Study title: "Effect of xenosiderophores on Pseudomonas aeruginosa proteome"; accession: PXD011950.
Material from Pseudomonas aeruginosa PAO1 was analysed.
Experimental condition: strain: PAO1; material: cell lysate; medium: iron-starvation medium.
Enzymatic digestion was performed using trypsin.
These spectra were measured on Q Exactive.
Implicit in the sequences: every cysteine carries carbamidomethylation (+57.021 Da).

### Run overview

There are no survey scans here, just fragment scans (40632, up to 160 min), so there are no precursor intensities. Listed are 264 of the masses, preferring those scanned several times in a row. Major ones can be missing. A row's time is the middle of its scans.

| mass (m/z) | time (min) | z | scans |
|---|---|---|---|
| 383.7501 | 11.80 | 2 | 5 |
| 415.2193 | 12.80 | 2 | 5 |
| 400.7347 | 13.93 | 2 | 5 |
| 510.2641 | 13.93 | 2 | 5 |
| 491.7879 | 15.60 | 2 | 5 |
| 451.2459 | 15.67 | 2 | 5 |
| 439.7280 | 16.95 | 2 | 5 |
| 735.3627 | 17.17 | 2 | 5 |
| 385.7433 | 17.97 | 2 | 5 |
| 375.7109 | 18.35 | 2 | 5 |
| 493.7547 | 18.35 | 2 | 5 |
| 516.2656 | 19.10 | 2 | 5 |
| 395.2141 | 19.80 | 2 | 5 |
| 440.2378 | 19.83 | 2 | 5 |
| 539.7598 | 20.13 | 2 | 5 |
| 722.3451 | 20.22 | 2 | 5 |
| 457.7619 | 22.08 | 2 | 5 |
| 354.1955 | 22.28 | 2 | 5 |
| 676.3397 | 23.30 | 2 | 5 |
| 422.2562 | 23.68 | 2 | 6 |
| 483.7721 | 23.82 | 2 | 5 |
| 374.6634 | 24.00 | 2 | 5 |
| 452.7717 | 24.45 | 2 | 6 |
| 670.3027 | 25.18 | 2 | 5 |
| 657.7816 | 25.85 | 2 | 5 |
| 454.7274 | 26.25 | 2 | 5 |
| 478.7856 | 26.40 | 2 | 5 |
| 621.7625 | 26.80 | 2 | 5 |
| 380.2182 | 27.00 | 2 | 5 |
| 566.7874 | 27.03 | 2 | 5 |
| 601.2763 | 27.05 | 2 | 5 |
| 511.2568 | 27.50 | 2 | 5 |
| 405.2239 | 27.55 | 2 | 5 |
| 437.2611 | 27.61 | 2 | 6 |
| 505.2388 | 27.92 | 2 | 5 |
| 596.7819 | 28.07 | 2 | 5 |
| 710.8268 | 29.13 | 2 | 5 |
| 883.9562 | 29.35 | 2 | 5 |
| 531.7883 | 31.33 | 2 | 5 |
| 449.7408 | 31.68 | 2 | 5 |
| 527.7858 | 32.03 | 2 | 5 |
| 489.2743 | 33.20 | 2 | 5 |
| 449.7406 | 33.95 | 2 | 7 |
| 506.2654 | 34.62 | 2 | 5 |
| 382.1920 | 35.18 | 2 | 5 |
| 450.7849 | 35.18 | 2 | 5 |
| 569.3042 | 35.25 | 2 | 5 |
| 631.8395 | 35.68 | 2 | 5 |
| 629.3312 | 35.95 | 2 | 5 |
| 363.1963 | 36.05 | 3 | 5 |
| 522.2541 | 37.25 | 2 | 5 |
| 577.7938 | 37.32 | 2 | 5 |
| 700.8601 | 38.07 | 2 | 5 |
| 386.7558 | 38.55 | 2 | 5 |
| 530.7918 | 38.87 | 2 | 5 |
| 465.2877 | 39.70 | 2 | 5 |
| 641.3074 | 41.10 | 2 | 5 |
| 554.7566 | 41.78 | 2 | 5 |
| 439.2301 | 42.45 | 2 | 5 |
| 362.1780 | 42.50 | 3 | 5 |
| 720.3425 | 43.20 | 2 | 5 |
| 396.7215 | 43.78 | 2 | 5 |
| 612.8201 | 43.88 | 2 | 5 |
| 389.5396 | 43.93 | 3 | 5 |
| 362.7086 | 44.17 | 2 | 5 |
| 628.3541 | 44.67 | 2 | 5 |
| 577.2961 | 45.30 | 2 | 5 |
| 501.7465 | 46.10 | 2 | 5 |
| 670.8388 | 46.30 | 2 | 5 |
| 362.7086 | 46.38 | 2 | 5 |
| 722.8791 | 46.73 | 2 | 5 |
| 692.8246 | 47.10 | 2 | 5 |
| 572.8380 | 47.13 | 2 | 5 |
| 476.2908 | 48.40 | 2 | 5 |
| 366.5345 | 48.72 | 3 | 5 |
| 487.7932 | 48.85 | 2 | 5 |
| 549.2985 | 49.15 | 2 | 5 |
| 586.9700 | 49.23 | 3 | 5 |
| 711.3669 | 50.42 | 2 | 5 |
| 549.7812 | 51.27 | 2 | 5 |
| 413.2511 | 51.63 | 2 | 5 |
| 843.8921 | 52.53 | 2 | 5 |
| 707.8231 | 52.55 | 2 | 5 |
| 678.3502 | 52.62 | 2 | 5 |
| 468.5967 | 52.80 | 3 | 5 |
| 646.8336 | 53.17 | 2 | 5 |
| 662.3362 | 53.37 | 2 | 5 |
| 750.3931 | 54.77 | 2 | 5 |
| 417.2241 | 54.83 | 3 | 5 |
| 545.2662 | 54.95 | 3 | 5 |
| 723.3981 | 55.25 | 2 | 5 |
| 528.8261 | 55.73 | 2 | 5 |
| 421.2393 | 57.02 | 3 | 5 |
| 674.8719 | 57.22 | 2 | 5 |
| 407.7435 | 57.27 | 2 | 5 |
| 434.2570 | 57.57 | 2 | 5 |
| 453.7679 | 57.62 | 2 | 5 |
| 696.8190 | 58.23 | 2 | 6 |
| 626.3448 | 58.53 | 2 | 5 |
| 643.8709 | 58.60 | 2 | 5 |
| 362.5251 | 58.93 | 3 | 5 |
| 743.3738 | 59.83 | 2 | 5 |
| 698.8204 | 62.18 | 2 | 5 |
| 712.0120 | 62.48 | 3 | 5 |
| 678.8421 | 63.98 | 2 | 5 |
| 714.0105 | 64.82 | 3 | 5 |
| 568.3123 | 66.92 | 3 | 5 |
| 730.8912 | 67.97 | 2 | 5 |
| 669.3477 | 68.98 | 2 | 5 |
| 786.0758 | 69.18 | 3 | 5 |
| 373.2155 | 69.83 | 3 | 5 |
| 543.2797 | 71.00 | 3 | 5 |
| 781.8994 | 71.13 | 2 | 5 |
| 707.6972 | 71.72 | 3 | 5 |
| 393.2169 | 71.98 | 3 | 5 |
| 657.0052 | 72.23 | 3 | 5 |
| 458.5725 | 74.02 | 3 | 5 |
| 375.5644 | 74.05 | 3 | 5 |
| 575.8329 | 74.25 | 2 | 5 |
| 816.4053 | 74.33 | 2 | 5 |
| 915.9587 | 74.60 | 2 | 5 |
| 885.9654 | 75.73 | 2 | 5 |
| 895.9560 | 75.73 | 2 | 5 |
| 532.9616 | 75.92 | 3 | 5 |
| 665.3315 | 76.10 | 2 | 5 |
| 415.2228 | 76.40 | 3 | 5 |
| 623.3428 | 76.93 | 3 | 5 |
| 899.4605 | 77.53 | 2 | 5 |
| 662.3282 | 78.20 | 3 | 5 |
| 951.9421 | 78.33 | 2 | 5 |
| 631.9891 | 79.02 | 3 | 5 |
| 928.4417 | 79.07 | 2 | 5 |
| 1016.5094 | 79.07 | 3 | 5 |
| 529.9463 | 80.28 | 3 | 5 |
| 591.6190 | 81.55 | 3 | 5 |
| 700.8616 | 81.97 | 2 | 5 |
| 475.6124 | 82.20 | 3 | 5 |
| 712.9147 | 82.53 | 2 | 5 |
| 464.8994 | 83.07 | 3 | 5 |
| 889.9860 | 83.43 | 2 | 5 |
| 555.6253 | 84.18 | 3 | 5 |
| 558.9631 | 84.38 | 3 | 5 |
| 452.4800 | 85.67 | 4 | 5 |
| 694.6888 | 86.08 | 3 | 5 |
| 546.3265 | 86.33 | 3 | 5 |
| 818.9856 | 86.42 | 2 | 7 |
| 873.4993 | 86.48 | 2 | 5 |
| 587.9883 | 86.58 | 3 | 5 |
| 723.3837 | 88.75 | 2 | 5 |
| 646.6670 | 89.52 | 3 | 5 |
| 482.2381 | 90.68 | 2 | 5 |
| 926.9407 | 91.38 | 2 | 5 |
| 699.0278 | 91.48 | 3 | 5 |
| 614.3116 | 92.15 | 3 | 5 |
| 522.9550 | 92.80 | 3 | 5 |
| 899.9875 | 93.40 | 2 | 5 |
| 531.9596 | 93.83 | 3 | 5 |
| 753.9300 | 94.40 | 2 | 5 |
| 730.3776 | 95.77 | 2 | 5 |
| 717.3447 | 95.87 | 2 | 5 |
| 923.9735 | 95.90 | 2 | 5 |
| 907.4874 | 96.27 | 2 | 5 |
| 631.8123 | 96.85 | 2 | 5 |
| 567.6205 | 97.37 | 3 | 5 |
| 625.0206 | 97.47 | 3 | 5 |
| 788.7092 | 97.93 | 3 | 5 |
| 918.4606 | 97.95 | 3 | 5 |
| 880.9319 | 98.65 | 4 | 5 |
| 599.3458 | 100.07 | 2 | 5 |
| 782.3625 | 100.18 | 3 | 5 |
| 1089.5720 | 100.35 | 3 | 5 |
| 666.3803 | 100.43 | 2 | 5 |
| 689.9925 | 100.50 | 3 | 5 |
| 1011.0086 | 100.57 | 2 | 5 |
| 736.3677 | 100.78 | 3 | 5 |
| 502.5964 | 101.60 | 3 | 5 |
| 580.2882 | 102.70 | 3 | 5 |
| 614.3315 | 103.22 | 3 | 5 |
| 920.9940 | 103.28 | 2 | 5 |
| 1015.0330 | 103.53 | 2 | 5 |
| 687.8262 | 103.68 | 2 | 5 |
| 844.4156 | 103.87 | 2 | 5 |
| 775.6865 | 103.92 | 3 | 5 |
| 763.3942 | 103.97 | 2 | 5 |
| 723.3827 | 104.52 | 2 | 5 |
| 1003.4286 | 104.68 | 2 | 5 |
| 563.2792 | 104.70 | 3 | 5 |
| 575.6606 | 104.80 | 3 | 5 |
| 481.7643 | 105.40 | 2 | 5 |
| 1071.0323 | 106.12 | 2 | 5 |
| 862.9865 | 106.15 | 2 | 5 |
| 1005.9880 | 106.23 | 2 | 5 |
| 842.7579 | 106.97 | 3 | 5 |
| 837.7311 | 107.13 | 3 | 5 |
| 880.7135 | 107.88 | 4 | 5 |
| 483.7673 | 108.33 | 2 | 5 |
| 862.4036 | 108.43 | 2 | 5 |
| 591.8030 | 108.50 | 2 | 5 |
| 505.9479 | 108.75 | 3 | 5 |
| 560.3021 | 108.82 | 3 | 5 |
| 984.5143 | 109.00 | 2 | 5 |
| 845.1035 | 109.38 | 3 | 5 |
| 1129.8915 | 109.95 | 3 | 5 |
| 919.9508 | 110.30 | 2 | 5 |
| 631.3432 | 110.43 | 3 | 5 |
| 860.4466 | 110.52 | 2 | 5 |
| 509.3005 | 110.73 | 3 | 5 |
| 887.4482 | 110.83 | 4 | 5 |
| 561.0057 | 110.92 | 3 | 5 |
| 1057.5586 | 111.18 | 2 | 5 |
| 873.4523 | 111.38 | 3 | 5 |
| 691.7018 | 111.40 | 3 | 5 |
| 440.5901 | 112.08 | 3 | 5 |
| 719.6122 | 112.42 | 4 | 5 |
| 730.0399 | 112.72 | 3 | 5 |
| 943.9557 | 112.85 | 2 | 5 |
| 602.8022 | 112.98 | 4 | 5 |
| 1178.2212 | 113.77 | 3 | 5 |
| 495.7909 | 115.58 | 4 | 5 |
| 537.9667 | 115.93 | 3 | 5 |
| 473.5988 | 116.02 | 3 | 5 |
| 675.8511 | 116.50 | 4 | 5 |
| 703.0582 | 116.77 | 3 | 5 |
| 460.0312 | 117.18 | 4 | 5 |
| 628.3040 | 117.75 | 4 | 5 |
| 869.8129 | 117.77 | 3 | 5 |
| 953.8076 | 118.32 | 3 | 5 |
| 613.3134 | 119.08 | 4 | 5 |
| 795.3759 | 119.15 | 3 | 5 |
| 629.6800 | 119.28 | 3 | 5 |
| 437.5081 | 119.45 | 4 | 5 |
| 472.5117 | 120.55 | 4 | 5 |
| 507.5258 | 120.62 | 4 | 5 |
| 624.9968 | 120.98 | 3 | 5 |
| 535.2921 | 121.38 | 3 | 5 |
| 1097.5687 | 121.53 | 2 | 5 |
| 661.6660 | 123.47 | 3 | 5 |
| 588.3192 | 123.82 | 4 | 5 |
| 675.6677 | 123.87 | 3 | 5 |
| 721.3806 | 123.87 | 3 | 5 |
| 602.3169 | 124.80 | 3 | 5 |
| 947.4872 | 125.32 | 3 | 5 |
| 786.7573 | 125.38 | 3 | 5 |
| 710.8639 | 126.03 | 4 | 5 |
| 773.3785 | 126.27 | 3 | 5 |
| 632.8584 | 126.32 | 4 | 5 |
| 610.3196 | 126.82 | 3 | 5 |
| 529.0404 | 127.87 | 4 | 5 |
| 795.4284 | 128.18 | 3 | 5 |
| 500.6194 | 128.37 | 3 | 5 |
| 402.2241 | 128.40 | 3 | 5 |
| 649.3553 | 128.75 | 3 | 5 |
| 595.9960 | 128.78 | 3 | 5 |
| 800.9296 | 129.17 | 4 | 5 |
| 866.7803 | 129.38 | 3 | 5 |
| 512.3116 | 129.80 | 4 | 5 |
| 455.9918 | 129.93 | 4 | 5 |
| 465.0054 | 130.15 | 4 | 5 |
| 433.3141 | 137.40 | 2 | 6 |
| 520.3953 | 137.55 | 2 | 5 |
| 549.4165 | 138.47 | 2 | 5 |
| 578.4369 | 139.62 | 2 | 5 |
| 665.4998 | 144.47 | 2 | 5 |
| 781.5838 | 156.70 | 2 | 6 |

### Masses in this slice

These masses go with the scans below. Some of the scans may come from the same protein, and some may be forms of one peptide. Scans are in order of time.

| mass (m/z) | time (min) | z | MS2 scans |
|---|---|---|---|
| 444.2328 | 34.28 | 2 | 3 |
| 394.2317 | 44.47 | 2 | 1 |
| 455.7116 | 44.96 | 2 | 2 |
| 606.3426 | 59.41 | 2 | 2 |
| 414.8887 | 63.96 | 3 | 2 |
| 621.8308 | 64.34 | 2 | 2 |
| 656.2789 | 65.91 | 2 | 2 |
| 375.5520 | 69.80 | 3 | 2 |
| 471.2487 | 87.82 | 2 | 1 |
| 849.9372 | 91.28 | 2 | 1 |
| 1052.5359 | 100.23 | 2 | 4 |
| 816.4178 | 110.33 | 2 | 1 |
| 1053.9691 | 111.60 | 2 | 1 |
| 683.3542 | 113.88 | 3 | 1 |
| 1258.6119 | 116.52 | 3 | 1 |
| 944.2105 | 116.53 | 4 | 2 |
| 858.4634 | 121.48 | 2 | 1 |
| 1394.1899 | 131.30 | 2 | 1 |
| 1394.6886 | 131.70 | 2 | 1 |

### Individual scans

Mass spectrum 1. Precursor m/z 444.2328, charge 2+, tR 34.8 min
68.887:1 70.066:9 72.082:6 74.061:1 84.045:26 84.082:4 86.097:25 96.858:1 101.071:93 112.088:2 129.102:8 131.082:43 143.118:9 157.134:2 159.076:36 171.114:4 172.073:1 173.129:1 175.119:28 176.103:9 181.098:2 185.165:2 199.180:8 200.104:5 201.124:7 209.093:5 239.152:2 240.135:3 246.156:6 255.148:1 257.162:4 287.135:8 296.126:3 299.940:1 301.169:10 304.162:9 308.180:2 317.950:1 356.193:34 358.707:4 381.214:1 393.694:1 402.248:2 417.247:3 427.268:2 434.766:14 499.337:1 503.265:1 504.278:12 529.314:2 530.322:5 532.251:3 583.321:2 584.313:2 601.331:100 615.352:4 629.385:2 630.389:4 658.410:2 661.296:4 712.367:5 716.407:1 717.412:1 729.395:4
Proposed peptides:
1) SAQPSLER [0.99]
Source protein: 2,3-bisphosphoglycerate-independent phosphoglycerate mutase (gpmI, Q9HU53)
Marked peaks: P immonium (70.066), E-H2O immonium (84.045), L/I immonium (86.097), Q immonium (101.071), R-NH3 immonium (112.088), a2 (131.082), b2 (159.076), SL-CO internal (173.129), y1 (175.119), AQ internal (200.104), SL internal (201.124), b3 (287.135), y5^2+ (301.169), y2 (304.162), y6-H2O^2+ (356.193), y3 (417.247), y4 (504.278), y5-H2O (583.321), y5 (601.331), y6-NH3 (712.367), y6 (729.395)

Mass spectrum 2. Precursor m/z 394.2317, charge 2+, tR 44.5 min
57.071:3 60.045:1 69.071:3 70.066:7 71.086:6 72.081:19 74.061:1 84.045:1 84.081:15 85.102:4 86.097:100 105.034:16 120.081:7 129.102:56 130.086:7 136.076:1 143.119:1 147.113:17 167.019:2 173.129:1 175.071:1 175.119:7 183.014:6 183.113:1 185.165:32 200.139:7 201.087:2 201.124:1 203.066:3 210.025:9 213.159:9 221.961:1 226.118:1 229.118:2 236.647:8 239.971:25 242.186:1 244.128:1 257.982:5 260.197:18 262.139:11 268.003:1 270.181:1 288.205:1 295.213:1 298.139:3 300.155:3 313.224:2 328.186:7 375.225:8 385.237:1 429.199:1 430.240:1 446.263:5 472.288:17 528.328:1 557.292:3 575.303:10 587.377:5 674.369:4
Proposed peptides:
1) IVEALDK [0.99]
Source protein: 2,3-bisphosphoglycerate-independent phosphoglycerate mutase (gpmI, Q9HU53)
Marked peaks: V immonium (72.081), E-H2O immonium (84.045), K-NH3 immonium (84.081), L/I immonium (86.097), y1-H2O (129.102), y1-NH3 (130.086), y1 (147.113), a2 (185.165), EA internal (201.087), VE-CO internal (201.124), b2 (213.159), VE internal (229.118), y2-H2O (244.128), y2 (262.139), VEA internal (300.155), y3 (375.225), EALD internal (429.199), y4 (446.263), y5-H2O (557.292), y5 (575.303), y6 (674.369)

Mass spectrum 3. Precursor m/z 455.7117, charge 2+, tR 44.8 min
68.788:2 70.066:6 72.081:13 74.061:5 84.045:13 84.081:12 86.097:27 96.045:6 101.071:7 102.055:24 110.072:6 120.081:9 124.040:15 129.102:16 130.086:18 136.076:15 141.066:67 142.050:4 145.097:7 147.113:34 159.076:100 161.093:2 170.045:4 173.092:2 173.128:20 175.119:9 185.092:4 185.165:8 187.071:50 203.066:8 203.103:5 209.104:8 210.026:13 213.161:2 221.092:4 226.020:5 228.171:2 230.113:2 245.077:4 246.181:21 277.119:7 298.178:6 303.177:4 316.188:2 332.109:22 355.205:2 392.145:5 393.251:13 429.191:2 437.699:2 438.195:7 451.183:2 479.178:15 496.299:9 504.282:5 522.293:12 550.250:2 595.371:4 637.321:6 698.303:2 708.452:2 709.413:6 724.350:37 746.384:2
Proposed peptides:
1) GESDEFVK [0.99]
Source protein: 2,3-bisphosphoglycerate-independent phosphoglycerate mutase (gpmI, Q9HU53)
Marked peaks: V immonium (72.081), E-H2O immonium (84.045), K-NH3 immonium (84.081), E immonium (102.055), F immonium (120.081), y1-H2O (129.102), y1-NH3 (130.086), y1 (147.113), a2 (159.076), b2 (187.071), SD internal (203.066), y2-H2O (228.171), DE internal (245.077), y2 (246.181), EF internal (277.119), ESD internal (332.109), DEF internal (392.145), y3 (393.251), SDEF internal (479.178), y4-H2O (504.282), y4 (522.293), y5 (637.321), y6 (724.350)

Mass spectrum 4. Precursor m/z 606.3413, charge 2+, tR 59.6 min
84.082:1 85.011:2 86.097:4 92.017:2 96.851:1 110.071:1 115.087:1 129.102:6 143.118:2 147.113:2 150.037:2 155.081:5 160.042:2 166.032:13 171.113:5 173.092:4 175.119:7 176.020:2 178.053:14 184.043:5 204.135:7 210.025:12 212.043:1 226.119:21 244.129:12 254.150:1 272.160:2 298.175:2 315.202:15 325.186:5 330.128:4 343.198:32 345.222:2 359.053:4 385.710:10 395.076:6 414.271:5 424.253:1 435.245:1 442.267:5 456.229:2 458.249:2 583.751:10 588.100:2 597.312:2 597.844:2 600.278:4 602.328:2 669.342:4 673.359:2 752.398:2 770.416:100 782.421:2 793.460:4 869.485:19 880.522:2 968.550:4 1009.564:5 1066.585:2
Proposed peptides:
1) ATAVVPAGAEAVR [0.99]
Source protein: 2,3-bisphosphoglycerate-independent phosphoglycerate mutase (gpmI, Q9HU53)
Marked peaks: AV-CO internal (143.118), b2-H2O (155.081), AV internal (171.113), b2 (173.092), y1 (175.119), b3-H2O (226.119), b3 (244.129), TAV-H2O internal (254.150), TAV internal (272.160), a4 (315.202), b4-H2O (325.186), b4 (343.198), y3 (345.222), y8^2+ (385.710), a5 (414.271), b5-H2O (424.253), y9^2+ (435.245), b5 (442.267), y6 (602.328), y7 (673.359), y8-H2O (752.398), y8 (770.416), y9 (869.485), y10 (968.550)

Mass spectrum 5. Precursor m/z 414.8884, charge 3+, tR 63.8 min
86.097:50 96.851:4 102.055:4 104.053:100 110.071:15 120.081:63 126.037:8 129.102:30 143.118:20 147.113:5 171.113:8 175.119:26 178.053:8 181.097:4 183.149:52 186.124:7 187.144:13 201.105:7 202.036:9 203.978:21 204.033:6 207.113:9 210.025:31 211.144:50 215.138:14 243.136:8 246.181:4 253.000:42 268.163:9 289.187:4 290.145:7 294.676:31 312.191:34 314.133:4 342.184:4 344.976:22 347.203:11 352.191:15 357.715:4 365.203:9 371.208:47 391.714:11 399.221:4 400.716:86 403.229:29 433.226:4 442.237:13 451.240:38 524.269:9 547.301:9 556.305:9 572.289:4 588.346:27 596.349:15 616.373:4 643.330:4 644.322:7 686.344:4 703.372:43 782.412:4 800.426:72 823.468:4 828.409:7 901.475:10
Proposed peptides:
1) LPMTPELQASR [0.99]
Source protein: Cation transporter (CAZ10_32660, A0A241XH58)
Marked peaks: L/I immonium (86.097), E immonium (102.055), M immonium (104.053), y1 (175.119), a2 (183.149), b2 (211.144), EL-CO internal (215.138), EL internal (243.136), b3 (342.184), y6^2+ (352.191), y7-H2O^2+ (391.714), y7^2+ (400.716), y8-H2O^2+ (442.237), y8^2+ (451.240), y6-NH3 (686.344), y6 (703.372), b7 (782.412), y7 (800.426), y8 (901.475)

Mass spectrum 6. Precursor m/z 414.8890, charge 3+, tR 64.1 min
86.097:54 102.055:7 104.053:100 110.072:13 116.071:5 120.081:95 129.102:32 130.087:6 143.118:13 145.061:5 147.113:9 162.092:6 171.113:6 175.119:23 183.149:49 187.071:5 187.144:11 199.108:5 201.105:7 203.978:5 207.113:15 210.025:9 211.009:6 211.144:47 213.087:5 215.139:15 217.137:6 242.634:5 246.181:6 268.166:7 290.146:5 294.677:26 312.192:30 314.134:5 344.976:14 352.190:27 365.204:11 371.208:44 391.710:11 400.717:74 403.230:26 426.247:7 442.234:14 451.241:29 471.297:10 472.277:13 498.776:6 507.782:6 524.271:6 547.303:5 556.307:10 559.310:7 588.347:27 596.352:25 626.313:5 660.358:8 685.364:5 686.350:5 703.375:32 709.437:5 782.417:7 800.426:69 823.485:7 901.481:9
Same precursor as scan 5 and at about the same time. Recurring here: that scan's b7, y1, y6, y6^2+, y7, y7^2+, y8 and y8^2+.
Proposed peptides:
1) LPMTPELQASR [0.99]
Source protein: Cation transporter (CAZ10_32660, A0A241XH58)
Marked peaks: L/I immonium (86.097), E immonium (102.055), M immonium (104.053), TP-CO internal (171.113), y1 (175.119), a2 (183.149), TP internal (199.108), b2 (211.144), y6^2+ (352.190), y7-H2O^2+ (391.710), y7^2+ (400.717), y8-H2O^2+ (442.234), y8^2+ (451.241), PELQAS internal (626.313), y6-H2O (685.364), y6-NH3 (686.350), y6 (703.375), b7 (782.417), y7 (800.426), y8 (901.481)

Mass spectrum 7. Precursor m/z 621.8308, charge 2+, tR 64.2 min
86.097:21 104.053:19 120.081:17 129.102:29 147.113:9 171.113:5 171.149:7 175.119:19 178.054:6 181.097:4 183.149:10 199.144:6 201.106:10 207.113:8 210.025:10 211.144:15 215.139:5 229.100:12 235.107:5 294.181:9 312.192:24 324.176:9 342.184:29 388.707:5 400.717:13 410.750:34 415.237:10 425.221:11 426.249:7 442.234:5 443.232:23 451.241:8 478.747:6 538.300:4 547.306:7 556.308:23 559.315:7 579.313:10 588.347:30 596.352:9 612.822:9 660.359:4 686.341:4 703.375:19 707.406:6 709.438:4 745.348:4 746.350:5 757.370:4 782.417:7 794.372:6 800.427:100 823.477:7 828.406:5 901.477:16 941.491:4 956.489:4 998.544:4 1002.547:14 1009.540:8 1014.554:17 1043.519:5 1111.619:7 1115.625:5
Same neutral mass as scan 6, at another charge and at about the same time. The peaks in common include that scan's b2, b7, y1, y6, y7, y7^2+, y8 and y8^2+.
Proposed peptides:
1) LPMTPELQASR [0.99]
Source protein: Cation transporter (CAZ10_32660, A0A241XH58)
Marked peaks: L/I immonium (86.097), M immonium (104.053), y1 (175.119), a2 (183.149), PM-CO internal (201.106), b2 (211.144), PM internal (229.100), b3-H2O (324.176), b3 (342.184), y7^2+ (400.717), a4 (415.237), b4-H2O (425.221), y8-H2O^2+ (442.234), b4 (443.232), y8^2+ (451.241), prec-H2O^2+ (612.822), y6-NH3 (686.341), y6 (703.375), b7 (782.417), y7 (800.427), y8 (901.477)

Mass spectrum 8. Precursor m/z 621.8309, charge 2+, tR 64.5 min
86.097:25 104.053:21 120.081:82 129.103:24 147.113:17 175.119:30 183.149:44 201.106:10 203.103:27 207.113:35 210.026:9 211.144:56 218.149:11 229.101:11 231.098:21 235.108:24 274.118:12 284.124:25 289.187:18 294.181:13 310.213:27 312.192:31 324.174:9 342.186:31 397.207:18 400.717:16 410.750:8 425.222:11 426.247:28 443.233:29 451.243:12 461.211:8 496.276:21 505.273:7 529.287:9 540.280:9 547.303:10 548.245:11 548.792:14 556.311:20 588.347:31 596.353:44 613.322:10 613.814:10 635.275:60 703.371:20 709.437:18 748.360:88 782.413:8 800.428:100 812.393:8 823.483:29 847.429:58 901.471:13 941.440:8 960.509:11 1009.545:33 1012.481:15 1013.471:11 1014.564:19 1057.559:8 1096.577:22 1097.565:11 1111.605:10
The same precursor as scan 7 and at about the same time. Recurring here: that scan's b4, b7, y1, y6, y7, y7^2+, y8 and y8^2+.
Proposed peptides:
1) LPMTPELQASR [0.98]
Source protein: Cation transporter (CAZ10_32660, A0A241XH58)
Marked peaks: L/I immonium (86.097), M immonium (104.053), y1 (175.119), a2 (183.149), b2 (211.144), b3-H2O (324.174), b3 (342.186), y7^2+ (400.717), b4-H2O (425.222), b4 (443.233), y8^2+ (451.243), prec-NH3^2+ (613.322), y6 (703.371), b7 (782.413), y7 (800.428), y8 (901.471)

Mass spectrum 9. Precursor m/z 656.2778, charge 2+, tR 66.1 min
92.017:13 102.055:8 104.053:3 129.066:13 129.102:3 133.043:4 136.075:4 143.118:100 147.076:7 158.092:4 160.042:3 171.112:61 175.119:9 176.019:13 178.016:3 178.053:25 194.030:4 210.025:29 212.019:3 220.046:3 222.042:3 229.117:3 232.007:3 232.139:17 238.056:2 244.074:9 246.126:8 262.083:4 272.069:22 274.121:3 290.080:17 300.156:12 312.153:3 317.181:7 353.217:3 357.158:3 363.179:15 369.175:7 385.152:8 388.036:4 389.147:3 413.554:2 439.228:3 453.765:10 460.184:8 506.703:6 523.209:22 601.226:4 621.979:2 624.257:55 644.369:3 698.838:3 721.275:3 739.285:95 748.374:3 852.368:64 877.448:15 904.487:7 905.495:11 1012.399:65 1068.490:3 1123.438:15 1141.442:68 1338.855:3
Proposed peptides:
1) AVECLDTCMGR [0.99]
Source protein: 2,3-bisphosphoglycerate-independent phosphoglycerate mutase (gpmI, Q9HU53)
Marked peaks: E immonium (102.055), M immonium (104.053), C(cam) immonium (133.043), a2 (143.118), y1-NH3 (158.092), b2 (171.112), y1 (175.119), VE internal (229.117), y2 (232.139), TC-H2O internal (244.074), CL-CO internal (246.126), TC internal (262.083), EC-H2O internal (272.069), CL internal (274.121), EC internal (290.080), b3 (300.156), y3 (363.179), VEC internal (389.147), b4 (460.184), y8^2+ (506.703), y4 (523.209), y5 (624.257), y6-H2O (721.275), y6 (739.285), y7 (852.368), y8 (1012.399), y9-H2O (1123.438), y9 (1141.442)

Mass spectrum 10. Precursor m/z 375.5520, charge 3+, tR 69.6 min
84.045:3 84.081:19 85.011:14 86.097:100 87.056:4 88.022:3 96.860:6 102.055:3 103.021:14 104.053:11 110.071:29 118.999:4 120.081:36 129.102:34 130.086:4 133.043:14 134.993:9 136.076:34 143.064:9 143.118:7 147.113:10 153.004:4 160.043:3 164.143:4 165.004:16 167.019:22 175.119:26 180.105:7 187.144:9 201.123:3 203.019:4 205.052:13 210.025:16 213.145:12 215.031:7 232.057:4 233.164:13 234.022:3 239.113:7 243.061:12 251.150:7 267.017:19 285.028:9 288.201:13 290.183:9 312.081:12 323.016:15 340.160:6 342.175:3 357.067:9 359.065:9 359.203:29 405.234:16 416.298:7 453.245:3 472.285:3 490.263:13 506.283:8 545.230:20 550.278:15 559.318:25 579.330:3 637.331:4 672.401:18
Proposed peptides:
1) LTTHLSIPSR [0.99]
Source protein: Ribonuclease G (cafA, Q9HVU4)
Marked peaks: L/I immonium (86.097), H immonium (110.071), y1 (175.119), y3^2+ (180.105), a2 (187.144), TTH internal (340.160), y3-NH3 (342.175), y3 (359.203), y7^2+ (405.234), b4 (453.245), y4 (472.285), y9^2+ (506.283), y5 (559.318), y6 (672.401)

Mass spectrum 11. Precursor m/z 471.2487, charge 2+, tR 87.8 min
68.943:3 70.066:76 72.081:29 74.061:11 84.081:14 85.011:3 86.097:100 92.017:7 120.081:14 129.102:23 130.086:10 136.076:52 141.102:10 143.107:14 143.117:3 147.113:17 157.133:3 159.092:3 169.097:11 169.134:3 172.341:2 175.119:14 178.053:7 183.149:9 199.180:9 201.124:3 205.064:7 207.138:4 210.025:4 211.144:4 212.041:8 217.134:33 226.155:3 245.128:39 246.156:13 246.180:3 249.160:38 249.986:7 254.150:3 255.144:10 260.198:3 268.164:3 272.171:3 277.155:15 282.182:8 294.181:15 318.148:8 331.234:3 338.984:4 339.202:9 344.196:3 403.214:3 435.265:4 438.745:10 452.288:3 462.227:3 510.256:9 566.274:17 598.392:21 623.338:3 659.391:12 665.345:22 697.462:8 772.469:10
Proposed peptides:
1) YLVYMPR [0.99]
Source protein: Ribonuclease G (cafA, Q9HVU4)
Marked peaks: P immonium (70.066), V immonium (72.081), L/I immonium (86.097), Y immonium (136.076), y1 (175.119), a2 (249.160), y2-NH3 (255.144), y2 (272.171), b2 (277.155), y3 (403.214), y4 (566.274), y5 (665.345)
Looks chimeric with: PFVPVAALK, charge 2, m/z 471.29; its peaks: y1 (147.113), b2 (245.128), y2 (260.198), y3 (331.234), b3 (344.196), y6 (598.392), y7 (697.462)

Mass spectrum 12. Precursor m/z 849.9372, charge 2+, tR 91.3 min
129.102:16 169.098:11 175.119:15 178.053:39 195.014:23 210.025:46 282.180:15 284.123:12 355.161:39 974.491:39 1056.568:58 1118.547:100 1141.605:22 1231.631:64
Proposed peptides:
1) DAPAILGSPSSEASQLR [0.90]
Source protein: Probable transcriptional regulator (PA2270, Q9I1K3)
Marked peaks: AP internal (169.098), y1 (175.119), PAI internal (282.180), b3 (284.123), b4 (355.161), y9 (974.491), y11 (1118.547), y12 (1231.631)

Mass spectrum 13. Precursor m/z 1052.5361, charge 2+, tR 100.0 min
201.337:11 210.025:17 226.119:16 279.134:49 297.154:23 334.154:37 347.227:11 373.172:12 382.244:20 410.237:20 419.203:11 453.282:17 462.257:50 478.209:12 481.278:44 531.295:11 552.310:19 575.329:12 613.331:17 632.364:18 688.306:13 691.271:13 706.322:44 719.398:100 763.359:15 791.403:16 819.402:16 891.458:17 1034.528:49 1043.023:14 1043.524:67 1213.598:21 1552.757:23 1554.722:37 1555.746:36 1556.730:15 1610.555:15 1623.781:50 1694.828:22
Proposed peptides:
1) AIPAGALPASDDRMLYWTR [0.50]
Source protein: Uncharacterized protein PA0049 (PA0049, Q9I783), if the peptide is right
Marked peaks: PAG internal (226.119), PAGA internal (297.154), a5 (382.244), b5 (410.237), a6 (453.282), b6 (481.278), prec-H2O^2+ (1043.524), y13 (1623.781), y14 (1694.828)

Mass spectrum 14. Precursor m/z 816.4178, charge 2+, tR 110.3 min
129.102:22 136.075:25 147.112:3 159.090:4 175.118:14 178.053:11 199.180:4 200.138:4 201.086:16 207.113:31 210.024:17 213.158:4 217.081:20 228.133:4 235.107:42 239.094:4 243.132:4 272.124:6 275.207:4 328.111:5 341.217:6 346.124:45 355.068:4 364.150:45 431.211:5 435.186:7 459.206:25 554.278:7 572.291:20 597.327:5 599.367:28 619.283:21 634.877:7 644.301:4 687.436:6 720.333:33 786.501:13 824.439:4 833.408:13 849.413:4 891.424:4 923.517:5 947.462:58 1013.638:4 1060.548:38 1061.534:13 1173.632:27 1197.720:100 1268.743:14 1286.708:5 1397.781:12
Proposed peptides:
1) SEEILINITPMESR [0.99]
Source protein: Ribonuclease G (cafA, Q9HVU4)
Marked peaks: y1 (175.118), IN-CO internal (200.138), b2 (217.081), IN internal (228.133), EI internal (243.132), b3-H2O (328.111), LIN internal (341.217), b3 (346.124), a4 (431.211), b4 (459.206), b5-H2O (554.278), b5 (572.291), y5 (619.283), y6 (720.333), y7 (833.408), y8 (947.462), y9 (1060.548), y10 (1173.632), y11 (1286.708)
Looks chimeric with: YAEAPSNIVEALVKK, charge 2, m/z 816.45; its peaks: y1 (147.112), b2 (235.107), y2 (275.207), b3 (364.150), b4 (435.186), y6 (687.436), y7 (786.501), y9 (1013.638), y11 (1197.720)

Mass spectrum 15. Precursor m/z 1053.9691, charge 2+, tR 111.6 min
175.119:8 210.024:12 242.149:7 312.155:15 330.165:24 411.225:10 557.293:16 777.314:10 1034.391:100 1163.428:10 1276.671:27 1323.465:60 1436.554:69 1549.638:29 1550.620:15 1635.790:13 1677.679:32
Proposed peptides:
1) ESLVQILCEPCPCCQGR via the M+1 peak [0.99]
Source protein: Ribonuclease G (cafA, Q9HVU4)
Marked peaks: y1 (175.119), QI internal (242.149), b3-H2O (312.155), b3 (330.165), b4-H2O (411.225), b5 (557.293), y6 (777.314), y8 (1034.391), y9 (1163.428), y10 (1323.465), y11 (1436.554), y12 (1549.638), y13 (1677.679)

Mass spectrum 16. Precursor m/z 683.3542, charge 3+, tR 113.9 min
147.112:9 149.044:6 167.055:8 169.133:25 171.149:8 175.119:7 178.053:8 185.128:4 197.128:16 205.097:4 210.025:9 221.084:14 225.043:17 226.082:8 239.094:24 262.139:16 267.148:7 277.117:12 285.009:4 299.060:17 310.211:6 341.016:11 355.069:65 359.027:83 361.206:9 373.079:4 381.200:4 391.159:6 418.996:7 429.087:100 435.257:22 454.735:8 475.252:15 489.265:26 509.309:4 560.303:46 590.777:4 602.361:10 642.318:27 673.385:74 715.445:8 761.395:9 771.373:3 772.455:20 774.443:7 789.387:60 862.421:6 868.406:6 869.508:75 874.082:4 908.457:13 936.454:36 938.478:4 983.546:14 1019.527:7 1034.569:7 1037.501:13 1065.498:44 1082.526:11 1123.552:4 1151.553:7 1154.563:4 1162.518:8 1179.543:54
Proposed peptides:
1) AIRDGEFFENPVIAGAVDK [0.99]
Source protein: 2,3-bisphosphoglycerate-independent phosphoglycerate mutase (gpmI, Q9HU53)
Marked peaks: y1 (147.112), PV-CO internal (169.133), b2 (185.128), PV internal (197.128), y2 (262.139), EF internal (277.117), PVI internal (310.211), y3 (361.206), FEN internal (391.159), y9^2+ (435.257), y5 (489.265), PVIAGA internal (509.309), y6 (560.303), b6 (642.318), y7 (673.385), a7 (761.395), b7-H2O (771.373), y8 (772.455), b7 (789.387), y9 (869.508), a8 (908.457), b8 (936.454), y10 (983.546), a9 (1037.501), b9 (1065.498), b10-NH3 (1162.518), b10 (1179.543)

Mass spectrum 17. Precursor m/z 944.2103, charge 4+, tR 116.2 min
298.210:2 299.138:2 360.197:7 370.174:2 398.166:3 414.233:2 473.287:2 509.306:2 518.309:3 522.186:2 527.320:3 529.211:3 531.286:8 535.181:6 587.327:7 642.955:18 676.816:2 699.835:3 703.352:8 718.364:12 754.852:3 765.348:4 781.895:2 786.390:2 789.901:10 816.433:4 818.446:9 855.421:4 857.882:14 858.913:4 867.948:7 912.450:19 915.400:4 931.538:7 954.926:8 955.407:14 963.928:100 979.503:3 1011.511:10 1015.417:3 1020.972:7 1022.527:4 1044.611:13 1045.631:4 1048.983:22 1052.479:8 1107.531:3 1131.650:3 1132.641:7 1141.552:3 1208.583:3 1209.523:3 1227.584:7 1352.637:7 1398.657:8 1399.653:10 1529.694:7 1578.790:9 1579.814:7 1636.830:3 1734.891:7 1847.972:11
Proposed peptides:
1) LLATQPHGLISGSGMDVGLPDGQMGNSEVGHMNLGAGR [0.99]
Source protein: 2,3-bisphosphoglycerate-independent phosphoglycerate mutase (gpmI, Q9HU53)
Marked peaks: b3 (298.210), y4 (360.197), PDGQ internal (398.166), LATQ internal (414.233), y5 (473.287), b5-H2O (509.306), PHGLI internal (518.309), b5 (527.320), y6 (587.327), y19^3+ (642.955), y14^2+ (699.835), y7 (718.364), y15^2+ (765.348), b16^2+ (789.901), b8 (818.446), y8 (855.421), y17^2+ (857.882), b18^2+ (867.948), y9 (912.450), y18^2+ (915.400), b9 (931.538), y19-H2O^2+ (954.926), y19-NH3^2+ (955.407), y19^2+ (963.928), y10 (1011.511), b10 (1044.611), y21^2+ (1048.983), b11 (1131.650), b25-NH3^2+ (1208.583), y12 (1227.584), y14 (1398.657), y14 M+1 (1399.653), y15 (1529.694), b16 (1578.790), b18 (1734.891), b19 (1847.972)

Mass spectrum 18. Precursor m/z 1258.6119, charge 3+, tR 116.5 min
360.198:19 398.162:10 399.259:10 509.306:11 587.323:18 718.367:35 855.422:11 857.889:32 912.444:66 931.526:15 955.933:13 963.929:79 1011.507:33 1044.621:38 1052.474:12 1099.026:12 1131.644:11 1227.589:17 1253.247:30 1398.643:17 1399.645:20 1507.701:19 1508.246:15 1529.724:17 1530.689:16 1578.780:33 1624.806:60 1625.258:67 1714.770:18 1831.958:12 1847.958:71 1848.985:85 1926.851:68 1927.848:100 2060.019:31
The same neutral mass as scan 17, in a different charge state and at about the same time. The peaks in common include that scan's y7, y8, y9, y10, y12, y14, y17^2+ and y19^2+.
Proposed peptides:
1) LLATQPHGLISGSGMDVGLPDGQMGNSEVGHMNLGAGR [0.90]
Source protein: 2,3-bisphosphoglycerate-independent phosphoglycerate mutase (gpmI, Q9HU53)
Marked peaks: y4 (360.198), PDGQ internal (398.162), b4 (399.259), b5-H2O (509.306), y6 (587.323), y7 (718.367), y8 (855.422), y17^2+ (857.889), y9 (912.444), b9 (931.526), y19^2+ (963.929), y10 (1011.507), b10 (1044.621), b11 (1131.644), y12 (1227.589), y14 (1398.643), y14 M+1 (1399.645), b16 (1578.780), y17 (1714.770), b19 (1847.958), y19 (1926.851), y19 M+1 (1927.848), b21 (2060.019)

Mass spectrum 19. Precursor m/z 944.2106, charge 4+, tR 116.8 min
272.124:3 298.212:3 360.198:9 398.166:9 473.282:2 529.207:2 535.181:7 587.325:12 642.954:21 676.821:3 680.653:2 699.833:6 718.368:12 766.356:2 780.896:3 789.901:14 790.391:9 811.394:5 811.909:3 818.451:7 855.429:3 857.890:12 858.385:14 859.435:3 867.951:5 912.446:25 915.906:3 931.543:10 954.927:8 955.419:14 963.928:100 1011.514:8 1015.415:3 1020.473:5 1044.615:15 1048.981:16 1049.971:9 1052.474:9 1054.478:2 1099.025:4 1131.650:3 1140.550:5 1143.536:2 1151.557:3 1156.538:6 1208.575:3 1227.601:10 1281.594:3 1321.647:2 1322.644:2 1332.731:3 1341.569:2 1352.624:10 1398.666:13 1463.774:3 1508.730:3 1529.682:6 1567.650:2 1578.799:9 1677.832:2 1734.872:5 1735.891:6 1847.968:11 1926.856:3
Same neutral mass as scan 18, at another charge and at about the same time. Shared peaks include scan 18's y8, y9, y10, y12, y14, y17^2+, y19 and y19^2+.
Proposed peptides:
1) LLATQPHGLISGSGMDVGLPDGQMGNSEVGHMNLGAGR [0.99]
Source protein: 2,3-bisphosphoglycerate-independent phosphoglycerate mutase (gpmI, Q9HU53)
Marked peaks: DVG internal (272.124), b3 (298.212), y4 (360.198), PDGQ internal (398.166), y5 (473.282), PDGQM internal (529.207), y6 (587.325), y19^3+ (642.954), y20^3+ (680.653), y14^2+ (699.833), y7 (718.368), b16-H2O^2+ (780.896), b16^2+ (789.901), b8 (818.451), y8 (855.429), y17^2+ (857.890), y17^2+ M+1 (858.385), b18-NH3^2+ (859.435), b18^2+ (867.951), y9 (912.446), b9 (931.543), y19-H2O^2+ (954.927), y19-NH3^2+ (955.419), y19^2+ (963.928), y10 (1011.514), y20^2+ (1020.473), b10 (1044.615), y21^2+ (1048.981), b11 (1131.650), y11 (1140.550), b25-NH3^2+ (1208.575), y12 (1227.601), b14 (1332.731), y14 (1398.666), b15 (1463.774), y15 (1529.682), b16 (1578.799), b18 (1734.872), b19 (1847.968), y19 (1926.856)

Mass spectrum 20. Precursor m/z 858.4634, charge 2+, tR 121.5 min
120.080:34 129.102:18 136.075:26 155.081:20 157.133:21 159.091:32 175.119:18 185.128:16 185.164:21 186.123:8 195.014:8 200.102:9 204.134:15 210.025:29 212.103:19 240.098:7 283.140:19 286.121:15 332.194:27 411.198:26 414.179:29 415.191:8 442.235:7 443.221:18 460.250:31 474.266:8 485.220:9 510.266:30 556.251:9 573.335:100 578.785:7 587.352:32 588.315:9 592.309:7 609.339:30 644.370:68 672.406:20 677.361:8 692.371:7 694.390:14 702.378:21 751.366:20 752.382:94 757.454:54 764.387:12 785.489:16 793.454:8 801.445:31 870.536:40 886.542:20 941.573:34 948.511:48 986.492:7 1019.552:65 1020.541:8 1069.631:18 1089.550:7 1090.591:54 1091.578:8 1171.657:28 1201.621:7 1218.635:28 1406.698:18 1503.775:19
Proposed peptides:
1) VLPGMQAAFVDIGLER [0.99]
Source protein: Ribonuclease G (cafA, Q9HVU4)
Marked peaks: F immonium (120.080), y1 (175.119), a2 (185.164), PGM internal (286.121), PGMQ internal (414.179), y4 (474.266), PGMQA internal (485.220), PGMQAA internal (556.251), y5 (587.352), y6 (702.378), y14^2+ (752.382), y7 (801.445), y8 (948.511), y9 (1019.552), y10 (1090.591), y11-NH3 (1201.621), y11 (1218.635), y13 (1406.698), y14 (1503.775)

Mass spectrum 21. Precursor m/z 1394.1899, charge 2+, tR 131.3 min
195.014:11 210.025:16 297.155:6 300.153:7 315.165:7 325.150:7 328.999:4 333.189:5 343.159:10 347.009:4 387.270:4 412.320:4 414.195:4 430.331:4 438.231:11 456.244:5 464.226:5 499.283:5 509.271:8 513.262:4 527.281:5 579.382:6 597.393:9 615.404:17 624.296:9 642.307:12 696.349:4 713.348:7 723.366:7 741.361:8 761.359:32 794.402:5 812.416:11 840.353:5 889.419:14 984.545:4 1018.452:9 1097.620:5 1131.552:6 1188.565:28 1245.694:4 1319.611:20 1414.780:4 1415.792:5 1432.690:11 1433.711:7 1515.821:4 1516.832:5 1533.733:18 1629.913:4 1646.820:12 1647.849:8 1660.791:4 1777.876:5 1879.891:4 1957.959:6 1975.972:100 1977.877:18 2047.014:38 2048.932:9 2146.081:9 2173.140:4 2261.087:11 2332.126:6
Proposed peptides:
1) EGGVLADVAPTMLTLMGLEQPAEMTGR [0.99]
Source protein: 2,3-bisphosphoglycerate-independent phosphoglycerate mutase (gpmI, Q9HU53)
Marked peaks: QPA internal (297.155), LAD internal (300.153), a4 (315.165), b4-H2O (325.150), y3 (333.189), b4 (343.159), b5-H2O (438.231), b5 (456.244), y4 (464.226), a6 (499.283), b6-H2O (509.271), b6 (527.281), b7-H2O (624.296), b7 (642.307), b8-H2O (723.366), y7 (761.359), b9-H2O (794.402), b9 (812.416), y8 (889.419), y9 (1018.452), y10 (1131.552), y11 (1188.565), y12 (1319.611), y13 (1432.690), y14 (1533.733), y15 (1646.820), y16 (1777.876), y18-H2O (1957.959), y18 (1975.972), y19 (2047.014), y20 (2146.081), y21 (2261.087), y22 (2332.126)

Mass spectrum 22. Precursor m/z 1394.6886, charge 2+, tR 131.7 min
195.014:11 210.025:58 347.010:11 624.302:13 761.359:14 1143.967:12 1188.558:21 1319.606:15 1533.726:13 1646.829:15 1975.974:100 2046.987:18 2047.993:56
Proposed peptides:
1) EGGVLADVAPTMLTLMGLEQPAEMTGR via the M+1 peak [0.90]
Source protein: 2,3-bisphosphoglycerate-independent phosphoglycerate mutase (gpmI, Q9HU53)
Marked peaks: b7-H2O (624.302), y7 (761.359), y11 (1188.558), y12 (1319.606), y14 (1533.726), y15 (1646.829), y18 (1975.974), y19 (2046.987), y19 M+1 (2047.993)

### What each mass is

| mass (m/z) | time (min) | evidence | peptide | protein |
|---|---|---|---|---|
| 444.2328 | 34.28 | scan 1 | SAQPSLER | gpmI |
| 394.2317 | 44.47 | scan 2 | IVEALDK | gpmI |
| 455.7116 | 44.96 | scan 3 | GESDEFVK | gpmI |
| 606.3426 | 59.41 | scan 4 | ATAVVPAGAEAVR | gpmI |
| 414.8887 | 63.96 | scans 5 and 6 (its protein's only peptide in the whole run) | LPMTPELQASR | Cation transporter (A0A241XH58) (rests on one peptide) |
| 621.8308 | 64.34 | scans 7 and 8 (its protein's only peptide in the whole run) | LPMTPELQASR | Cation transporter (A0A241XH58) (rests on one peptide) |
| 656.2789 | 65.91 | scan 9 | AVECLDTCMGR | gpmI |
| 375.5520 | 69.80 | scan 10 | LTTHLSIPSR | cafA |
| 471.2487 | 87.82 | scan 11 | YLVYMPR | cafA |
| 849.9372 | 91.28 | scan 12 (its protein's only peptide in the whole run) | DAPAILGSPSSEASQLR | Probable transcriptional regulator (Q9I1K3) (rests on one peptide) |
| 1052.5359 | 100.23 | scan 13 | AIPAGALPASDDRMLYWTR (only a guess) | PA0049, if the peptide is right |
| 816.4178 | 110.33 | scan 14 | SEEILINITPMESR | cafA |
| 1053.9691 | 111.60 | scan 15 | ESLVQILCEPCPCCQGR via the M+1 peak | cafA |
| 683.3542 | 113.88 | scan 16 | AIRDGEFFENPVIAGAVDK | gpmI |
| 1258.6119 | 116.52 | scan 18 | LLATQPHGLISGSGMDVGLPDGQMGNSEVGHMNLGAGR | gpmI |
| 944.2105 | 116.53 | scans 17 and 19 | LLATQPHGLISGSGMDVGLPDGQMGNSEVGHMNLGAGR | gpmI |
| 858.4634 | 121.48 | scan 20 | VLPGMQAAFVDIGLER | cafA |
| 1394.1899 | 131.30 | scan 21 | EGGVLADVAPTMLTLMGLEQPAEMTGR | gpmI |
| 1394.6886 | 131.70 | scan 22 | EGGVLADVAPTMLTLMGLEQPAEMTGR via the M+1 peak | gpmI |

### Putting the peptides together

- Scans 1, 2, 3, 4, 9, 16, 17, 18, 19, 21 and 22: 8 peptides of 2,3-bisphosphoglycerate-independent phosphoglycerate mutase (gpmI, Q9HU53). These scans cover residues 38-75, 87-105, 161-168, 230-250, 418-435 and 483-509 of its 515 residues.
- Scans 10, 11, 14, 15 and 20: 5 peptides of Ribonuclease G (cafA, Q9HVU4). These scans cover residues 2-15, 49-64, 110-126 and 391-407 of its 485 residues.